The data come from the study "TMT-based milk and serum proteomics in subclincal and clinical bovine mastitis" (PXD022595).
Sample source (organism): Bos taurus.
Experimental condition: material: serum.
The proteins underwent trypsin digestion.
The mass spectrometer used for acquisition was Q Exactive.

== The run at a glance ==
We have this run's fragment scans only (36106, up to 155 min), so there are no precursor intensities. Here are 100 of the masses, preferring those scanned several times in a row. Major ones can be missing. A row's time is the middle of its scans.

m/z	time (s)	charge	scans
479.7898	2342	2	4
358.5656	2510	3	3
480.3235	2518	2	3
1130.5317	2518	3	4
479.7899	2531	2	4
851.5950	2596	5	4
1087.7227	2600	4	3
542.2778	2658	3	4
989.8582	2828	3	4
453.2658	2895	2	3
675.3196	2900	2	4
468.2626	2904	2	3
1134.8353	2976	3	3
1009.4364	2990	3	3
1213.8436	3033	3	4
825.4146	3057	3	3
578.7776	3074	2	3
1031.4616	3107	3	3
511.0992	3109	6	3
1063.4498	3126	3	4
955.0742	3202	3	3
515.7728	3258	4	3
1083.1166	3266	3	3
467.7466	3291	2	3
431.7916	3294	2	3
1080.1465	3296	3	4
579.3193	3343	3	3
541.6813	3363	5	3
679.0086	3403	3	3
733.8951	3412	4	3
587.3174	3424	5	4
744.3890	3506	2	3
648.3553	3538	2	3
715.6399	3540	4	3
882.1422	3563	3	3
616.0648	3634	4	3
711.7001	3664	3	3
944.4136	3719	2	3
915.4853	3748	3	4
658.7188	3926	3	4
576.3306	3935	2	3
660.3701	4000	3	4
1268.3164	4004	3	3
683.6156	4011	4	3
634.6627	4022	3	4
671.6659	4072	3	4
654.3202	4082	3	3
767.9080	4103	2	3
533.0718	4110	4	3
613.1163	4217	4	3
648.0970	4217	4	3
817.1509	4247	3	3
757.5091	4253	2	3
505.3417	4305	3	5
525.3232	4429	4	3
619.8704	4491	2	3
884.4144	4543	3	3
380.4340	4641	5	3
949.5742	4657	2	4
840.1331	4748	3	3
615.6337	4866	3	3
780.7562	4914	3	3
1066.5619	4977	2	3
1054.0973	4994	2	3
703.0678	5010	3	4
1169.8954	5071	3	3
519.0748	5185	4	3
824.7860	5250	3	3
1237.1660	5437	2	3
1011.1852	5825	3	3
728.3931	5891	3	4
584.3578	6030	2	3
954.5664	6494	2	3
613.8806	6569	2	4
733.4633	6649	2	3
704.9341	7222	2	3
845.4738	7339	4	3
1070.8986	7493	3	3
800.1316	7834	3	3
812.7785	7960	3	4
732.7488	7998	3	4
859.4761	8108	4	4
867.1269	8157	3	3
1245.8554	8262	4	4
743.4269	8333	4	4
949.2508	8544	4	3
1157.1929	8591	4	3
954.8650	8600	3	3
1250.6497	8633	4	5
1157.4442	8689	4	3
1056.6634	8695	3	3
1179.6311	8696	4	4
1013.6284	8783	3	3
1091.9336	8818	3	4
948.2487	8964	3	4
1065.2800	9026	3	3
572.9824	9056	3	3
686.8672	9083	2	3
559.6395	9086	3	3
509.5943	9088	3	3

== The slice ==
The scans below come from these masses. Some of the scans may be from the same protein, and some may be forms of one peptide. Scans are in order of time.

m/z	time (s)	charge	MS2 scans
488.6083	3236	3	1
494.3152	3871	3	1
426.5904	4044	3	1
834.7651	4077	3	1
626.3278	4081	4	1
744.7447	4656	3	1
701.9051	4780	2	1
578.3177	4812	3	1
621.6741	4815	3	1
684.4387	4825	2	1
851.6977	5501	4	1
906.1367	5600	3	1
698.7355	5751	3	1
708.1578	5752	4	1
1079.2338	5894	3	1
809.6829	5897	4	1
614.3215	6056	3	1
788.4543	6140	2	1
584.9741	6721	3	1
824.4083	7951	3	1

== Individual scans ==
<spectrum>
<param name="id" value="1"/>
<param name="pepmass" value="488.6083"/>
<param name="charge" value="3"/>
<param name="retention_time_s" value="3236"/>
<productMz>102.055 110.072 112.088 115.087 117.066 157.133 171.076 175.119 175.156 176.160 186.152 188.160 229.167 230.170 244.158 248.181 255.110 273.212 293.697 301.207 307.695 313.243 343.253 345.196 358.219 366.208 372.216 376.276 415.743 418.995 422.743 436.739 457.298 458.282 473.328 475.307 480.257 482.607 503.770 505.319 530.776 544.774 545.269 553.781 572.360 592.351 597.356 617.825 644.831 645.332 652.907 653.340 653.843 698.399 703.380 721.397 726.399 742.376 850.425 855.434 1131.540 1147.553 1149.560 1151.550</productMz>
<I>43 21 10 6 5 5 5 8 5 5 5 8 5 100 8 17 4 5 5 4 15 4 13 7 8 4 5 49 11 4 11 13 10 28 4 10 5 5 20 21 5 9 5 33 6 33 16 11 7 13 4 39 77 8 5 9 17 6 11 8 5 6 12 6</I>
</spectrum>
Fragment assignments: 230.170 [cleaved tag], 376.276 [y1], 102.055 [immonium E], 592.351 [y3], 458.282 [b2], 505.319 [y2], 503.770 [y6^2+], 726.399 [b4-17], 597.356 [b3-17], 307.695 [b3^2+], 343.253 [b1], 436.739 [b5^2+], 850.425 [y5], 112.088 [immonium R-17], 721.397 [y4], 544.774 [b7^2+], 855.434 [b5-17], 244.158 [y2-18^2+], 482.607 [prec-18^3+], 372.216 [b4^2+], 703.380 [y4-18], 480.257 [b6^2+]
Best match: (+229.16)-LDREESEK(+229.16)
Posterior probability: 99%
Protein: Protein HP-25 homolog 1 (Q2KIX7)

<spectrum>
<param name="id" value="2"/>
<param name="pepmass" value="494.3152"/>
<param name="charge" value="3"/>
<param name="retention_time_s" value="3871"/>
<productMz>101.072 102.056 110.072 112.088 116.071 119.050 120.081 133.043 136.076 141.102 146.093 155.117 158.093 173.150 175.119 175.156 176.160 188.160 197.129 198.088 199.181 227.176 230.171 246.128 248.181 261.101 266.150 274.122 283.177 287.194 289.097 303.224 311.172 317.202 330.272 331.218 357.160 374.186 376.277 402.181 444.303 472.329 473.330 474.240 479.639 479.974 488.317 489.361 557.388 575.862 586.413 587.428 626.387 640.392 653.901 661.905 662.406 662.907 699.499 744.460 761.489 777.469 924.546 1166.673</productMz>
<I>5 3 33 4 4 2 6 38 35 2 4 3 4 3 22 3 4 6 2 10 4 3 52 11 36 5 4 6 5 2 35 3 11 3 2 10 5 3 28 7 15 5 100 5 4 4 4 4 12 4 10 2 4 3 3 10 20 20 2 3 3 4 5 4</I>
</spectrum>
Fragment assignments: nothing assigned
Best match: no peptide assigned

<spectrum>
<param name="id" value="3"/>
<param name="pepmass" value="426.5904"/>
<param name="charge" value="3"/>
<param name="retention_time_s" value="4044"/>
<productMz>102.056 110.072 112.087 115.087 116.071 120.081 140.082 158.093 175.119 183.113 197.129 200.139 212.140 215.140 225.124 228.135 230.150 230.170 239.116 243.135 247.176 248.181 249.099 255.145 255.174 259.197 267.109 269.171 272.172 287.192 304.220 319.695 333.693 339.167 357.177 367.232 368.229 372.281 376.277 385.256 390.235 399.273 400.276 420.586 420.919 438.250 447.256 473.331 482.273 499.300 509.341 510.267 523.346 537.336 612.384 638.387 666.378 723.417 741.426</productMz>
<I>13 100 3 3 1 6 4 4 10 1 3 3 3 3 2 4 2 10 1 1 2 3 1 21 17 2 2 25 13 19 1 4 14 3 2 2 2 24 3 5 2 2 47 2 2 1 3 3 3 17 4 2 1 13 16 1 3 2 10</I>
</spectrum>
Fragment assignments: 110.072 [immonium H], 400.276 [b2], 269.171 [b3^2+], 372.281 [a2], 255.145 [y2-17], 287.192 [b1], 499.300 [y4], 612.384 [y5], 333.693 [b4^2+], 102.056 [immonium E], 272.172 [y2], 537.336 [b3], 175.119 [y1], 741.426 [y6], 230.170 [cleaved tag], 385.256 [y3], 228.135 [LN internal], 509.341 [a3], 158.093 [y1-17], 482.273 [y4-17], 215.140 [EL-28 internal], 666.378 [b4], 112.087 [immonium R-17], 200.139 [LN-28 internal], 339.167 [ELN-18 internal], 447.256 [b6^2+], 259.197 [a1], 368.229 [y3-17], 390.235 [b5^2+], 420.919 [prec-17^3+], 723.417 [y6-18], 357.177 [ELN internal], 267.109 [HE internal], 420.586 [prec-18^3+], 225.124 [EL-18 internal], 243.135 [EL internal], 249.099 [HE-18 internal], 239.116 [HE-28 internal], 438.250 [b6-18^2+], 638.387 [a4]
Best match: (+229.16)-GIHELNLPR
Posterior probability: 99%
Protein: Serpin A3-8 (SERPINA3-8, A6QPQ2)

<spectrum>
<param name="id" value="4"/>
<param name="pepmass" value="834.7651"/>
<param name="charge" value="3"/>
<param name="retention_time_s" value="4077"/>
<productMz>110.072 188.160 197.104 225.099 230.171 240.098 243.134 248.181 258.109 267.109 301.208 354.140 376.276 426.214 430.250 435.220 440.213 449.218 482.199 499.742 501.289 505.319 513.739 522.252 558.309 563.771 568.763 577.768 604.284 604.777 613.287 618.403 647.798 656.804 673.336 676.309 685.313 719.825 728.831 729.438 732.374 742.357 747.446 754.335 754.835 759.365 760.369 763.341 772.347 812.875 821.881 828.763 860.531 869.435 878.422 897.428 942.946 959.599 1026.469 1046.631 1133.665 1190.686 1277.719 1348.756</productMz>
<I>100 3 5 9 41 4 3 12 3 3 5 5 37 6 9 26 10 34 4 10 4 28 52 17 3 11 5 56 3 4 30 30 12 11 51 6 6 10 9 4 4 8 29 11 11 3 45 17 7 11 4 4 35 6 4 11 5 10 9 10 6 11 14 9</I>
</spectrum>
Fragment assignments: 110.072 [immonium H], 577.768 [b9^2+], 513.739 [b8^2+], 673.336 [b5], 760.369 [b6], 230.171 [cleaved tag], 376.276 [y1], 860.531 [y5], 449.218 [b7^2+], 613.287 [b10^2+], 618.403 [y3], 747.446 [y4], 505.319 [y2], 763.341 [b14-18^2+], 1277.719 [y10], 647.798 [b11-18^2+], 897.428 [b7], 1190.686 [y9], 812.875 [b15-18^2+], 656.804 [b11^2+], 1046.631 [y7], 440.213 [b7-18^2+], 719.825 [b13-18^2+], 959.599 [y6], 225.099 [SH internal], 1348.756 [y11], 430.250 [b2], 728.831 [b13^2+], 1026.469 [b8], 742.357 [b6-18], 772.347 [b14^2+], 676.309 [b12-18^2+], 1133.665 [y8], 869.435 [a7], 685.313 [b12^2+], 301.208 [b1], 354.140 [SHE internal], 942.946 [b17^2+], 197.104 [SH-28 internal], 568.763 [b9-18^2+], 501.289 [b3], 732.374 [a6], 821.881 [b15^2+], 240.098 [EQ-18 internal], 828.763 [prec-18^3+], 482.199 [SHEQ internal], 878.422 [b16^2+], 729.438 [y4-18], 604.777 [b10-17^2+], 558.309 [b4], 267.109 [HE internal], 243.134 [LE internal], 258.109 [EQ internal], 604.284 [b10-18^2+]
Best match: (+229.16)-AEAGDSHEQASGSSVLELEK(+229.16)
Posterior probability: 99%
Protein: Protein HP-25 homolog 1 (Q2KIX7)

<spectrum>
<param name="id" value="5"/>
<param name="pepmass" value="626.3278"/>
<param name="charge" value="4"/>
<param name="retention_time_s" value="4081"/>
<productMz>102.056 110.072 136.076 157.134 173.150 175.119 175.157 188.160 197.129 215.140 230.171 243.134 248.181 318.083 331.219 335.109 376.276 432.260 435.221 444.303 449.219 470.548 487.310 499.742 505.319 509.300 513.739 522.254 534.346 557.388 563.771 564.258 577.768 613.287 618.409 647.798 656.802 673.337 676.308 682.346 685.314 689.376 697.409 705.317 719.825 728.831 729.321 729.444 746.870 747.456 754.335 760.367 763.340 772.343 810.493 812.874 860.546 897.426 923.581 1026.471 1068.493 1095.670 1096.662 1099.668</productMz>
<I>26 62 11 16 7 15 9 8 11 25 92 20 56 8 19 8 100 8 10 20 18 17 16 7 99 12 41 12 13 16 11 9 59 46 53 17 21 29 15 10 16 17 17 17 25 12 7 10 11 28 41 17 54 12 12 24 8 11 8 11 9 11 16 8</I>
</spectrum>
The same neutral mass as scan 4, at another charge and at about the same time. Recurring here: scan 4's b10^2+, b11^2+, b12^2+, b13^2+, b14^2+, y1, y2 and y3.
Fragment assignments: 376.276 [y1], 505.319 [y2], 230.171 [cleaved tag], 110.072 [immonium H], 577.768 [b9^2+], 763.340 [b14-18^2+], 618.409 [y3], 613.287 [b10^2+], 513.739 [b8^2+], 673.337 [b5], 102.056 [immonium E], 215.140 [LE-28 internal], 719.825 [b13-18^2+], 812.874 [b15-18^2+], 656.802 [b11^2+], 243.134 [LE internal], 449.219 [b7^2+], 647.798 [b11-18^2+], 760.367 [b6], 487.310 [y2-18], 685.314 [b12^2+], 676.308 [b12-18^2+], 772.343 [b14^2+], 728.831 [b13^2+], 1026.471 [b8], 897.426 [b7]
Best match: (+229.16)-AEAGDSHEQASGSSVLELEK(+229.16)
Posterior probability: 99%
Protein: Protein HP-25 homolog 1 (Q2KIX7)

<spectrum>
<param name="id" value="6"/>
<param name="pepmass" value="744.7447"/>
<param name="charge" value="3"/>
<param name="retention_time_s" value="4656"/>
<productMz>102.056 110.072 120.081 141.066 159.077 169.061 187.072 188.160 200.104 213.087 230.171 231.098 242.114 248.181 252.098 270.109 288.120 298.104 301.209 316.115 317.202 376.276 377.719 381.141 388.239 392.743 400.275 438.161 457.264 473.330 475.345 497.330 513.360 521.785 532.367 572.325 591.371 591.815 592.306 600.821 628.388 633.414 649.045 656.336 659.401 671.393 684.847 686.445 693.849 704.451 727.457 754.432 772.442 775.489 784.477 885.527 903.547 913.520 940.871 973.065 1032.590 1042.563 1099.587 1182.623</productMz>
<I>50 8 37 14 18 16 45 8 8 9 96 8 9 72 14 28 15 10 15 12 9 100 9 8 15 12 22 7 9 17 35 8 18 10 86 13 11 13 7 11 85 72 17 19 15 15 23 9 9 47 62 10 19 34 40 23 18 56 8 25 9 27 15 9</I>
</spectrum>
Fragment assignments: 376.276 [y1], 230.171 [cleaved tag], 532.367 [y3], 628.388 [b4], 633.414 [y4], 727.457 [b5], 913.520 [b7], 102.056 [immonium E], 704.451 [y5], 187.072 [GE internal], 784.477 [b6], 475.345 [y2], 775.489 [y6], 270.109 [EGT-18 internal], 1042.563 [b8], 885.527 [a7], 400.275 [b2], 513.360 [b3], 903.547 [y8], 159.077 [GT internal], 169.061 [GE-18 internal], 288.120 [EGT internal], 301.209 [b1], 1099.587 [b9], 141.066 [GT-18 internal], 316.115 [GEE internal], 298.104 [GEE-18 internal], 1182.623 [b10-18], 686.445 [y5-18], 1032.590 [y9], 213.087 [TE-18 internal], 200.104 [GAA internal], 231.098 [TE internal]
Best match: (+229.16)-AVLDVGEEGTEGAAATGVK(+229.16)
Posterior probability: 99%
Protein: Serpin A3-8 (SERPINA3-8, A6QPQ2)

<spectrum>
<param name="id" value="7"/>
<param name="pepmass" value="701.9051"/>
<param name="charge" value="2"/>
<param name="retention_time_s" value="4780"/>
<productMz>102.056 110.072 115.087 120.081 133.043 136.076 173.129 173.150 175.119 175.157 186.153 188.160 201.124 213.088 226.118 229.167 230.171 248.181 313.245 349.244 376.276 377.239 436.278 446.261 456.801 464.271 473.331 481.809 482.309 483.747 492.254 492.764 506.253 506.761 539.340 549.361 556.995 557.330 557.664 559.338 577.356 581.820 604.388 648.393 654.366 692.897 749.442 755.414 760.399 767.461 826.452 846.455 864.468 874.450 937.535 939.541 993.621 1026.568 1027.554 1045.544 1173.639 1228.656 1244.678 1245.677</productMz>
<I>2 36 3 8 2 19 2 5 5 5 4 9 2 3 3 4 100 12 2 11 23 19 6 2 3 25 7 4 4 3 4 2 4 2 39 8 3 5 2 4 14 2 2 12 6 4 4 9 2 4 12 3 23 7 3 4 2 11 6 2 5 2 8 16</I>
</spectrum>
Fragment assignments: 230.171 [cleaved tag], 539.340 [y2], 464.271 [b2], 864.468 [b6], 376.276 [y1], 136.076 [immonium Y], 377.239 [b1], 577.356 [b3], 826.452 [y5], 648.393 [b4], 349.244 [a1], 1026.568 [y7], 755.414 [y4], 549.361 [a3], 120.081 [immonium F], 654.366 [y3], 436.278 [a2], 939.541 [y6], 692.897 [prec-18^2+], 749.442 [b5], 846.455 [b6-18], 173.129 [SI-28 internal], 446.261 [b2-18], 201.124 [SI internal]
Best match: (+229.16)-FSIATDYK(+229.16)
Posterior probability: 99%
Protein: Serpin A3-8 (SERPINA3-8, A6QPQ2)

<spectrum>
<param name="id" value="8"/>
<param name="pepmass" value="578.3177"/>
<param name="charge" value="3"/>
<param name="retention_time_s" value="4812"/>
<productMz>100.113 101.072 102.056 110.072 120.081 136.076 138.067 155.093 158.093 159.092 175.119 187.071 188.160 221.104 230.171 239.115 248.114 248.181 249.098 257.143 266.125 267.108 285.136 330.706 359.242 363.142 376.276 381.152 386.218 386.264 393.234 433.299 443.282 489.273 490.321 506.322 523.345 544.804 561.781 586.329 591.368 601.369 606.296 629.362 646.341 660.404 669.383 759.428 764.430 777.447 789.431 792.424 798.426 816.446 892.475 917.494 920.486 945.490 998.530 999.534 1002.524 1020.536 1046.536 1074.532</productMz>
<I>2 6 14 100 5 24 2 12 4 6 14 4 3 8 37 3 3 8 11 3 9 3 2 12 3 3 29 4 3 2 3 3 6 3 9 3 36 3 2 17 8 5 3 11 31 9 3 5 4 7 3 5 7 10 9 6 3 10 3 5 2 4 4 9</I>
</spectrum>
Fragment assignments: 230.171 [cleaved tag], 136.076 [immonium Y], 586.329 [y6], 175.119 [y1], 629.362 [b4], 101.072 [immonium Q], 443.282 [b3], 159.092 [immonium W], 601.369 [a4], 792.424 [b5], 158.093 [y1-17], 764.430 [a5], 920.486 [b6], 489.273 [y5], 386.264 [b2]
Best match: (+229.16)-GVGWYQQVPGSGLR
Posterior probability: 90%
Protein: Ig-like domain-containing protein (G5E5V1)

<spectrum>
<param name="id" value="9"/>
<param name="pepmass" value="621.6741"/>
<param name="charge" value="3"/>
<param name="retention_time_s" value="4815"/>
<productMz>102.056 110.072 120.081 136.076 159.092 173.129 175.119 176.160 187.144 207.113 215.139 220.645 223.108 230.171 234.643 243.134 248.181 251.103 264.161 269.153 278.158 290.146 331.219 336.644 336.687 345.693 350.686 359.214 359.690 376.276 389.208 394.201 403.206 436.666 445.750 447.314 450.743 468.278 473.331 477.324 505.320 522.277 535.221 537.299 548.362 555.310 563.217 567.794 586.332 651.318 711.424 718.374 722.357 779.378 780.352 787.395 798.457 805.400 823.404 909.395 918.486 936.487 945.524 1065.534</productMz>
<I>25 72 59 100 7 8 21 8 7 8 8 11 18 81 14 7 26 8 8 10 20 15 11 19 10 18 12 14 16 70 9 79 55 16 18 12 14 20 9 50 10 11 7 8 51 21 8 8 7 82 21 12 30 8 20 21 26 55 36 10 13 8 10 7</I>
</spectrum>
Fragment assignments: 136.076 [immonium Y], 230.171 [cleaved tag], 394.201 [b5-18^2+], 110.072 [immonium H], 376.276 [y1], 120.081 [immonium F], 805.400 [b5], 403.206 [b5^2+], 548.362 [y3], 477.324 [y2], 798.457 [y5], 555.310 [b3], 787.395 [b5-18], 711.424 [y4], 468.278 [b2], 278.158 [b3^2+], 223.108 [SY-28 internal], 359.690 [b4^2+], 450.743 [b6-18^2+], 234.643 [b2^2+], 918.486 [b6], 350.686 [b4-18^2+], 718.374 [b4], 331.219 [b1], 945.524 [y6], 269.153 [b3-18^2+], 567.794 [b8-18^2+], 251.103 [SY internal], 537.299 [b3-18]
Best match: (+229.16)-THSYSIFSYATK(+229.16)
Posterior probability: 99%
Protein: Pentraxin family member (CRP, C4T8B4)

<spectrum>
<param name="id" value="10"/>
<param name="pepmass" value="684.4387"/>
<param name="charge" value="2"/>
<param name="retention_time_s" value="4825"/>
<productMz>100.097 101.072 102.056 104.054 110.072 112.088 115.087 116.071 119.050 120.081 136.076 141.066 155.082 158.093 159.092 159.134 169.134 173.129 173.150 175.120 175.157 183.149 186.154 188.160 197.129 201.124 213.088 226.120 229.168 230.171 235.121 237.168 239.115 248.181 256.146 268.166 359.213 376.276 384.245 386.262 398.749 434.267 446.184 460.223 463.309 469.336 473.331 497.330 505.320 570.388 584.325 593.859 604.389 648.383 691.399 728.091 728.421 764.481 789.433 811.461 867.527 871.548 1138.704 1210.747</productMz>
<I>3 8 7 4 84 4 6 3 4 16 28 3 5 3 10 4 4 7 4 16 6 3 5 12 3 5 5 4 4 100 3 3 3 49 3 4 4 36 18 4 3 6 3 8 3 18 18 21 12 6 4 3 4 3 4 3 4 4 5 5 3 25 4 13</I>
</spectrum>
Fragment assignments: 230.171 [cleaved tag], 376.276 [y1], 871.548 [y6], 497.330 [b3], 384.245 [b2], 469.336 [a3], 505.320 [y2], 102.056 [immonium E], 604.389 [y3], 268.166 [GLP internal], 764.481 [b6]
Best match: (+229.16)-PGLPGLVEK(+229.16)
Posterior probability: 98%
Protein: Protein HP-25 homolog 1 (Q2KIX7)

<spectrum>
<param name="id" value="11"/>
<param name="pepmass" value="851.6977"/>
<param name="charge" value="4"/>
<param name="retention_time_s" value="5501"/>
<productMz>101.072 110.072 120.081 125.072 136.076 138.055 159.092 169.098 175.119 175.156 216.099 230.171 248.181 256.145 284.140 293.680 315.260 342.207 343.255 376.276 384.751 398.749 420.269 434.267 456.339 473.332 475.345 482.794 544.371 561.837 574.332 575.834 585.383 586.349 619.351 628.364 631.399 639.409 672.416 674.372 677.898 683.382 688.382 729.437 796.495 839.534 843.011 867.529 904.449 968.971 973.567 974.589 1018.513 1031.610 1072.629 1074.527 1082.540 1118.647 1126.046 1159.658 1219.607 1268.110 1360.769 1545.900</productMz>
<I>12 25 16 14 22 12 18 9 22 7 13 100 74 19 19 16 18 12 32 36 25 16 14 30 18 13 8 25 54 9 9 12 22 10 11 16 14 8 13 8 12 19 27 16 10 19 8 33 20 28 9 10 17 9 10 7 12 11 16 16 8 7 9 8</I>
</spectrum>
Fragment assignments: 230.171 [cleaved tag], 867.529 [b6], 434.267 [b6^2+], 968.971 [y14^2+], 688.382 [y9^2+], 482.794 [b7^2+], 175.119 [y1], 904.449 [y13^2+], 839.534 [a6], 683.382 [b10^2+], 159.092 [immonium W], 1018.513 [y15^2+], 293.680 [b3^2+], 1126.046 [y17^2+], 398.749 [b5^2+], 101.072 [immonium Q], 575.834 [b8^2+], 1082.540 [y16^2+], 342.207 [b4^2+], 619.351 [b9^2+], 586.349 [b3], 796.495 [b5], 574.332 [y5], 674.372 [b10-18^2+]
Best match: (+229.16)-RAEPLAPWSQVEGMEDWEK(+229.16)ESALQR via the M+3 peak
Posterior probability: 99%
Protein: Zinc-alpha-2-glycoprotein (AZGP1, Q3ZCH5)

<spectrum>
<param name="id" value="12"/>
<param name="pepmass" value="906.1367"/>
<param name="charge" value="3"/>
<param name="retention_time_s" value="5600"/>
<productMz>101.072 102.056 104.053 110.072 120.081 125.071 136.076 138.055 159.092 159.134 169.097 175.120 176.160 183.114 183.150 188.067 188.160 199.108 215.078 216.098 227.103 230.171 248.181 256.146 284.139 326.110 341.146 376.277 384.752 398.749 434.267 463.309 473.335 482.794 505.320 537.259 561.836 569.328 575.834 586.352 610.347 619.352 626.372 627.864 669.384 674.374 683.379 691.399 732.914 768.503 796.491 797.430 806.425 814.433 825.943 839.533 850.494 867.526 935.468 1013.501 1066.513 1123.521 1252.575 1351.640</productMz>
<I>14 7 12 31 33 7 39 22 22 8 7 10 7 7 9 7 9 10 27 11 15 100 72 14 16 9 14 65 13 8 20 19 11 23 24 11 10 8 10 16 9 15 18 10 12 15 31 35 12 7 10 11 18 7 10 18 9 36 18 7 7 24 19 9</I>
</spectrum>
Fragment assignments: 230.171 [cleaved tag], 376.277 [y1], 867.526 [b6], 691.399 [y3], 683.379 [b10^2+], 505.320 [y2], 1123.521 [y7], 482.794 [b7^2+], 159.092 [immonium W], 434.267 [b6^2+], 1252.575 [y8], 839.533 [a6], 806.425 [y4], 935.468 [y5], 284.139 [PW internal], 586.352 [b3], 227.103 [EP internal], 619.352 [b9^2+], 674.374 [y3-17], 101.072 [immonium Q], 256.146 [PW-28 internal], 104.053 [immonium M], 732.914 [b11^2+], 216.098 [SQ internal], 797.430 [b12^2+], 796.491 [b5], 199.108 [EP-28 internal], 825.943 [b13^2+], 575.834 [b8^2+], 850.494 [b6-17], 610.347 [b9-18^2+], 1351.640 [y9], 569.328 [b3-17], 398.749 [b5^2+], 169.097 [AP internal], 1066.513 [y6], 102.056 [immonium E], 1013.501 [b16^2+]
Best match: (+229.16)-RAEPLAPWSQVEGMEDWEK(+229.16)
Posterior probability: 99%
Protein: Zinc-alpha-2-glycoprotein (AZGP1, Q3ZCH5)

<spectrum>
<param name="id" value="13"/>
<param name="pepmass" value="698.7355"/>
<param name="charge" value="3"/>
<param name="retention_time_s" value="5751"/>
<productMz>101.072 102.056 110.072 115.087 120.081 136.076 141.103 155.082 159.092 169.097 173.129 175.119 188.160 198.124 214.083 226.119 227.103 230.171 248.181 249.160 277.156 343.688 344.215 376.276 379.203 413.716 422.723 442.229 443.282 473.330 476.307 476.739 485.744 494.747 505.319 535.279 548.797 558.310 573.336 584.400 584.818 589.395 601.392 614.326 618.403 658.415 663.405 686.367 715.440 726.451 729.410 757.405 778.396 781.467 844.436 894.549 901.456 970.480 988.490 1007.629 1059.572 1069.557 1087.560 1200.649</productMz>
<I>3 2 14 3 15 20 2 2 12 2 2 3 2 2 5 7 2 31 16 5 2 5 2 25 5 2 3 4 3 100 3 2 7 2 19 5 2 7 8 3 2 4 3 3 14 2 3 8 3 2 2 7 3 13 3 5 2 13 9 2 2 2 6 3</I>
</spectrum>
Fragment assignments: 230.171 [cleaved tag], 376.276 [y1], 136.076 [immonium Y], 505.319 [y2], 618.403 [y3], 781.467 [y4], 970.480 [b8-18], 988.490 [b8], 686.367 [b4], 757.405 [b5], 558.310 [b3], 1087.560 [b9], 894.549 [y5], 101.072 [immonium Q], 1200.649 [b10], 844.436 [b6], 443.282 [b2], 901.456 [b7], 1007.629 [y6], 1069.557 [b9-18], 102.056 [immonium E], 729.410 [a5], 344.215 [b1]
Best match: (+229.16)-NVDQASGSVLLYLEK(+229.16)
Posterior probability: 99%
Protein: Adiponectin (ADIPOQ, Q3Y5Z3)

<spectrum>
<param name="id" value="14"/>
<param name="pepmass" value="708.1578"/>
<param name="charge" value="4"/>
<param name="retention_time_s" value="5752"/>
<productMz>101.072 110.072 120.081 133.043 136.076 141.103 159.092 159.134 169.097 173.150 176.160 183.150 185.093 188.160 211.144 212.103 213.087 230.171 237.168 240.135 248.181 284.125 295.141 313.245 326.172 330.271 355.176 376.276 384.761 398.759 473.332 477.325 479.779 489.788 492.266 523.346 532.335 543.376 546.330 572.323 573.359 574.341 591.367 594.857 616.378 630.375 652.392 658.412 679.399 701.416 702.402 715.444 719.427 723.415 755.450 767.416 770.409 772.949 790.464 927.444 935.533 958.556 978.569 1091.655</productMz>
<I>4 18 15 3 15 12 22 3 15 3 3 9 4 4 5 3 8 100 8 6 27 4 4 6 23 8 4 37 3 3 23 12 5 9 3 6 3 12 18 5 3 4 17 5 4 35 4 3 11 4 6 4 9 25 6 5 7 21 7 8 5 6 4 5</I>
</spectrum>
Fragment assignments: 230.171 [cleaved tag], 376.276 [y1], 630.375 [b7^2+], 723.415 [b8^2+], 326.172 [PLD internal], 159.092 [immonium W], 772.949 [b9^2+], 546.330 [b5^2+], 591.367 [y3], 169.097 [PA internal], 120.081 [immonium F], 477.325 [y2], 141.103 [PA-28 internal], 489.788 [b4^2+], 183.150 [IP-28 internal], 719.427 [y4], 213.087 [DP internal], 790.464 [y5], 240.135 [PAA internal], 702.402 [y4-17], 958.556 [y7], 1091.655 [b5], 211.144 [IP internal], 935.533 [b12^2+], 479.779 [y7^2+], 594.857 [b6^2+], 701.416 [y4-18], 101.072 [immonium Q], 284.125 [DPA internal], 978.569 [b4], 355.176 [PAW internal], 185.093 [DP-28 internal], 574.341 [y3-17], 492.266 [b2], 573.359 [y3-18]
Best match: (+229.16)-FDK(+229.16)EIPAWVPLDPAAQNTK(+229.16) via the M+2 peak
Posterior probability: 99%
Protein: Zinc-alpha-2-glycoprotein (AZGP1, Q3ZCH5)

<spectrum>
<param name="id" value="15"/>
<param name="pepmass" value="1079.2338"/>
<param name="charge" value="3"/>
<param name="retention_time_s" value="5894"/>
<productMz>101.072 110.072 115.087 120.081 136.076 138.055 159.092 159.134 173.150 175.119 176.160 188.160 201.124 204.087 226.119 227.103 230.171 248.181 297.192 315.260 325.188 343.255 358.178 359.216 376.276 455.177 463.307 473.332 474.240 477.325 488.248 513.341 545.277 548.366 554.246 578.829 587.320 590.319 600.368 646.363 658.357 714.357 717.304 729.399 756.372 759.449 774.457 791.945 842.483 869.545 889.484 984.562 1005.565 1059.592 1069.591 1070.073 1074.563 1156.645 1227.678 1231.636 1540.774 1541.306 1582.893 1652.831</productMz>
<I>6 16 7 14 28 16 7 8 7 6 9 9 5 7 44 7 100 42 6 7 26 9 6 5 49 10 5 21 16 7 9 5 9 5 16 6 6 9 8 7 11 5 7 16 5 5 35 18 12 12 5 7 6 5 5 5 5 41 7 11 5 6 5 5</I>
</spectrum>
Fragment assignments: 230.171 [cleaved tag], 376.276 [y1], 774.457 [y5], 136.076 [immonium Y], 474.240 [b2], 729.399 [b5], 120.081 [immonium F], 842.483 [b6], 1231.636 [b18^2+], 658.357 [b4], 545.277 [b3], 548.366 [y3], 1540.774 [b12], 359.216 [b1], 889.484 [y6]
Best match: (+229.16)-EDALALYTSEAFSTNFK(+229.16)DPETAK(+229.16)
Posterior probability: 98%
Protein: Serpin A3-8 (SERPINA3-8, A6QPQ2)

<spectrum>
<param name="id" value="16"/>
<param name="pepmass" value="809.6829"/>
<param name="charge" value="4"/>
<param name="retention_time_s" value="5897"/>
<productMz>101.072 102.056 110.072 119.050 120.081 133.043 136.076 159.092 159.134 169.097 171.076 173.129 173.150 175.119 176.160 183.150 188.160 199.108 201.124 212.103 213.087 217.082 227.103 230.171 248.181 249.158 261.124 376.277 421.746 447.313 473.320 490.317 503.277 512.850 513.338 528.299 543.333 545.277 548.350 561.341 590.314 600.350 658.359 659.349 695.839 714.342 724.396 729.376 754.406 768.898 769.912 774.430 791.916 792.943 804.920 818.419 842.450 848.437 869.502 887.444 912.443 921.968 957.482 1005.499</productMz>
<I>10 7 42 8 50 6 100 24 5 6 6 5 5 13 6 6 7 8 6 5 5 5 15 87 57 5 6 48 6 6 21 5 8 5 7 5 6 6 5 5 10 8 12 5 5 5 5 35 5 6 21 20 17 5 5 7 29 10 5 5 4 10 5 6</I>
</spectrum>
The same neutral mass as scan 15, at another charge and at about the same time. Recurring here: that scan's b3, b4 and y1.
Fragment assignments: 136.076 [immonium Y], 230.171 [cleaved tag], 120.081 [immonium F], 376.277 [y1], 658.359 [b4], 102.056 [immonium E], 545.277 [b3], 447.313 [y2]
Best match: (+229.16)-EDALALYTSEAFSTNFK(+229.16)DPETAK(+229.16)
Posterior probability: 60%
Protein: Serpin A3-8 (SERPINA3-8, A6QPQ2), if the peptide is right

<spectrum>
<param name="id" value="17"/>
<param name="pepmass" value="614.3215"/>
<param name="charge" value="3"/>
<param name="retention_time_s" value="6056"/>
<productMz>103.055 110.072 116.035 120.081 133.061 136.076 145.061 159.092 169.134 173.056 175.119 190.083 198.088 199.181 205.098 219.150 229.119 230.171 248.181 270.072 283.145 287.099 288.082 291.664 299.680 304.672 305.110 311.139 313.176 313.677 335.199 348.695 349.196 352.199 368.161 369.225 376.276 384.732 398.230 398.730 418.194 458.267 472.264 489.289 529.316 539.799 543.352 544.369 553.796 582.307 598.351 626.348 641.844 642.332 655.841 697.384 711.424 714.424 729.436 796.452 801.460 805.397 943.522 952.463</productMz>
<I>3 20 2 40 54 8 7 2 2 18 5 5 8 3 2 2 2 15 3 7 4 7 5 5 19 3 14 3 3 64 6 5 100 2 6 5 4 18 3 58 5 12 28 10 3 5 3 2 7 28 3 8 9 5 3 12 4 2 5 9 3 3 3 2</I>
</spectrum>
Fragment assignments: 349.196 [b5^2+], 313.677 [b4^2+], 398.730 [b6^2+], 133.061 [y1], 120.081 [immonium F], 472.264 [b7^2+], 582.307 [b9^2+], 110.072 [immonium H], 173.056 [y2-17], 230.171 [cleaved tag], 305.110 [y3], 697.384 [b5], 489.289 [b3], 796.452 [b6], 136.076 [immonium Y], 626.348 [b4], 553.796 [b8^2+], 287.099 [y3-18], 368.161 [FYG internal], 190.083 [y2], 288.082 [y3-17], 418.194 [y4], 283.145 [FY-28 internal], 304.672 [b4-18^2+], 943.522 [b7], 311.139 [FY internal], 655.841 [b10^2+], 598.351 [a4], 116.035 [y1-17], 229.119 [LN(+0.98) internal], 205.098 [GF internal]
Best match: (+229.16)-GTTHAVFYGFLLN(+0.98)GN
Posterior probability: 90%
Protein: Protein HP-25 homolog 1 (Q2KIX7)

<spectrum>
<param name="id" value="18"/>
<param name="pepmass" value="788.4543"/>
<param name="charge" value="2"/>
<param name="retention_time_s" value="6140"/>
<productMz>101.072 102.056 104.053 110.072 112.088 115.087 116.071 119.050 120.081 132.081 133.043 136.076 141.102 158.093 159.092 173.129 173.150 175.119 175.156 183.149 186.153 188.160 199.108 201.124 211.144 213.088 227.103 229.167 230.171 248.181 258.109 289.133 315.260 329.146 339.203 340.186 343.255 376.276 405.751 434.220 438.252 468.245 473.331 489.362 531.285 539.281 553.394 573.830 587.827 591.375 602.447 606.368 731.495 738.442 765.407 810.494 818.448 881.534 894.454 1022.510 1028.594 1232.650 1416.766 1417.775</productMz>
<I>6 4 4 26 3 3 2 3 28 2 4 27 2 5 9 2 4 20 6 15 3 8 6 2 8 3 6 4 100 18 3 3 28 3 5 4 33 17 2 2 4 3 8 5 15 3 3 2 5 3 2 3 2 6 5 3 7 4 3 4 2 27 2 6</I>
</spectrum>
Fragment assignments: 230.171 [cleaved tag], 343.255 [b1], 315.260 [a1], 120.081 [immonium F], 1232.650 [y11], 175.119 [y1], 101.072 [immonium Q], 765.407 [y7], 158.093 [y1-17], 339.203 [PIQ internal], 1022.510 [y9], 102.056 [immonium E], 881.534 [b6], 104.053 [immonium M], 539.281 [PIQEA internal], 468.245 [PIQE internal], 810.494 [b5], 289.133 [y2-17], 553.394 [b3], 112.088 [immonium R-17], 894.454 [y8], 329.146 [QEA internal], 434.220 [y4], 1028.594 [b7]
Best match: (+229.16)-LPIQEAFLGAMR via the M+1 peak
Posterior probability: 99%
Protein: Plasma serine protease inhibitor (SERPINA5, Q9N2I2)

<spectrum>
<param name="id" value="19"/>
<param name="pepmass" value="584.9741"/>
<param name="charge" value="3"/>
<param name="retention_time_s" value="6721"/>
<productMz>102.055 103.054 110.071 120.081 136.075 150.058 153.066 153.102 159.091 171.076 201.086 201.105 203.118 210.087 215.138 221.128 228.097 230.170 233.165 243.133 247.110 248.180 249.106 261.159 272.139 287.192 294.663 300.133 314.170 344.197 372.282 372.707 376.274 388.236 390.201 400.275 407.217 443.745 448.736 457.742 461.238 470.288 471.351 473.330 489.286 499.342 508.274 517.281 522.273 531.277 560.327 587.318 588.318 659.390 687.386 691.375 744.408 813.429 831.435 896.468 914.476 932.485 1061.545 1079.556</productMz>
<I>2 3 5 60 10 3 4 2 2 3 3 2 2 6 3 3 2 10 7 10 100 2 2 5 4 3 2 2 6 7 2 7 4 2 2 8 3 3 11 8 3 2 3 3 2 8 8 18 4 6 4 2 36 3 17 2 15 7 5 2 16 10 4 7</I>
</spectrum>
Fragment assignments: nothing assigned
Best match: unidentified

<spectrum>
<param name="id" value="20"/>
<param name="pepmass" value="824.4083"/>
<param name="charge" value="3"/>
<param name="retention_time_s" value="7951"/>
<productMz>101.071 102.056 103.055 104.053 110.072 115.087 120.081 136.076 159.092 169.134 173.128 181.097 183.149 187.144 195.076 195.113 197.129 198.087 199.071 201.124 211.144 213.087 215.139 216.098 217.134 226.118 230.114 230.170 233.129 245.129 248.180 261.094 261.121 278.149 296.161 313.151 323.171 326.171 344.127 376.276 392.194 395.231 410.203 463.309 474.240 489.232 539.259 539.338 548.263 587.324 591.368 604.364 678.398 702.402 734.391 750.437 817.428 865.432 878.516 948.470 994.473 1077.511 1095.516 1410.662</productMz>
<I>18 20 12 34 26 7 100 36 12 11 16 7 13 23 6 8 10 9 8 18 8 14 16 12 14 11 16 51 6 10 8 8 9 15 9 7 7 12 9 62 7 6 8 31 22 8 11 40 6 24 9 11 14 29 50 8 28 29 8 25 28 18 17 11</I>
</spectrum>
Fragment assignments: 120.081 [immonium F], 376.276 [y1], 230.170 [cleaved tag], 734.391 [b4], 539.338 [y2], 136.076 [immonium Y], 104.053 [immonium M], 702.402 [y3], 865.432 [b5], 994.473 [b6], 817.428 [y4], 948.470 [y5], 587.324 [b3], 187.144 [TL-28 internal], 474.240 [b2], 102.056 [immonium E], 201.124 [LS internal], 1077.511 [b7-18], 1095.516 [b7], 215.139 [TL internal], 173.128 [LS-28 internal], 1410.662 [b10], 197.129 [TL-18 internal]
Best match: (+229.16)-EDIFMETLSDIMDYYK(+229.16)
Posterior probability: 99%
Protein: Zinc-alpha-2-glycoprotein (AZGP1, Q3ZCH5)

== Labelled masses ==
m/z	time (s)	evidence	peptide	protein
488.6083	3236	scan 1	(+229.16)-LDREESEK(+229.16)	Protein HP-25 homolog 1 (Q2KIX7)
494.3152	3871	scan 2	unassigned	-
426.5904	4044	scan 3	(+229.16)-GIHELNLPR	SERPINA3-8
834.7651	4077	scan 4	(+229.16)-AEAGDSHEQASGSSVLELEK(+229.16)	Protein HP-25 homolog 1 (Q2KIX7)
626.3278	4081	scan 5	(+229.16)-AEAGDSHEQASGSSVLELEK(+229.16)	Protein HP-25 homolog 1 (Q2KIX7)
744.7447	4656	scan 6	(+229.16)-AVLDVGEEGTEGAAATGVK(+229.16)	SERPINA3-8
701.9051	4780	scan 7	(+229.16)-FSIATDYK(+229.16)	SERPINA3-8
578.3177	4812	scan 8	(+229.16)-GVGWYQQVPGSGLR	Ig-like domain-containing protein (G5E5V1)
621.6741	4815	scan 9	(+229.16)-THSYSIFSYATK(+229.16)	CRP
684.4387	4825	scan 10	(+229.16)-PGLPGLVEK(+229.16)	Protein HP-25 homolog 1 (Q2KIX7)
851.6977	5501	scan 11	(+229.16)-RAEPLAPWSQVEGMEDWEK(+229.16)ESALQR via the M+3 peak	AZGP1
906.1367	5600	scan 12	(+229.16)-RAEPLAPWSQVEGMEDWEK(+229.16)	AZGP1
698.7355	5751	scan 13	(+229.16)-NVDQASGSVLLYLEK(+229.16)	ADIPOQ
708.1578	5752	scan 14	(+229.16)-FDK(+229.16)EIPAWVPLDPAAQNTK(+229.16) via the M+2 peak	AZGP1
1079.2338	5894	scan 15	(+229.16)-EDALALYTSEAFSTNFK(+229.16)DPETAK(+229.16)	SERPINA3-8
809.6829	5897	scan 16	(+229.16)-EDALALYTSEAFSTNFK(+229.16)DPETAK(+229.16) (uncertain)	SERPINA3-8, if the peptide is right
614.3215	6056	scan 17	(+229.16)-GTTHAVFYGFLLN(+0.98)GN	Protein HP-25 homolog 1 (Q2KIX7)
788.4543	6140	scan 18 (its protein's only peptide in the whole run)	(+229.16)-LPIQEAFLGAMR via the M+1 peak	SERPINA5 (rests on one peptide)
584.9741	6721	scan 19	unassigned	-
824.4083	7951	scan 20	(+229.16)-EDIFMETLSDIMDYYK(+229.16)	AZGP1

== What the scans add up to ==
- Scans 1, 4, 5, 10 and 17: 4 peptides of Protein HP-25 homolog 1 (Q2KIX7). These scans cover residues 72-80, 161-180 and 190-212 of its 212 residues.
- Scans 3, 6, 7 and 15: 4 peptides of Serpin A3-8 (SERPINA3-8, A6QPQ2). These scans cover residues 152-174, 304-320 and 358-376 of its 418 residues. Scan 16 may belong here too.
- Scans 11, 12, 14 and 20: 4 peptides of Zinc-alpha-2-glycoprotein (AZGP1, Q3ZCH5). These scans cover residues 64-88, 91-106 and 144-162 of its 299 residues.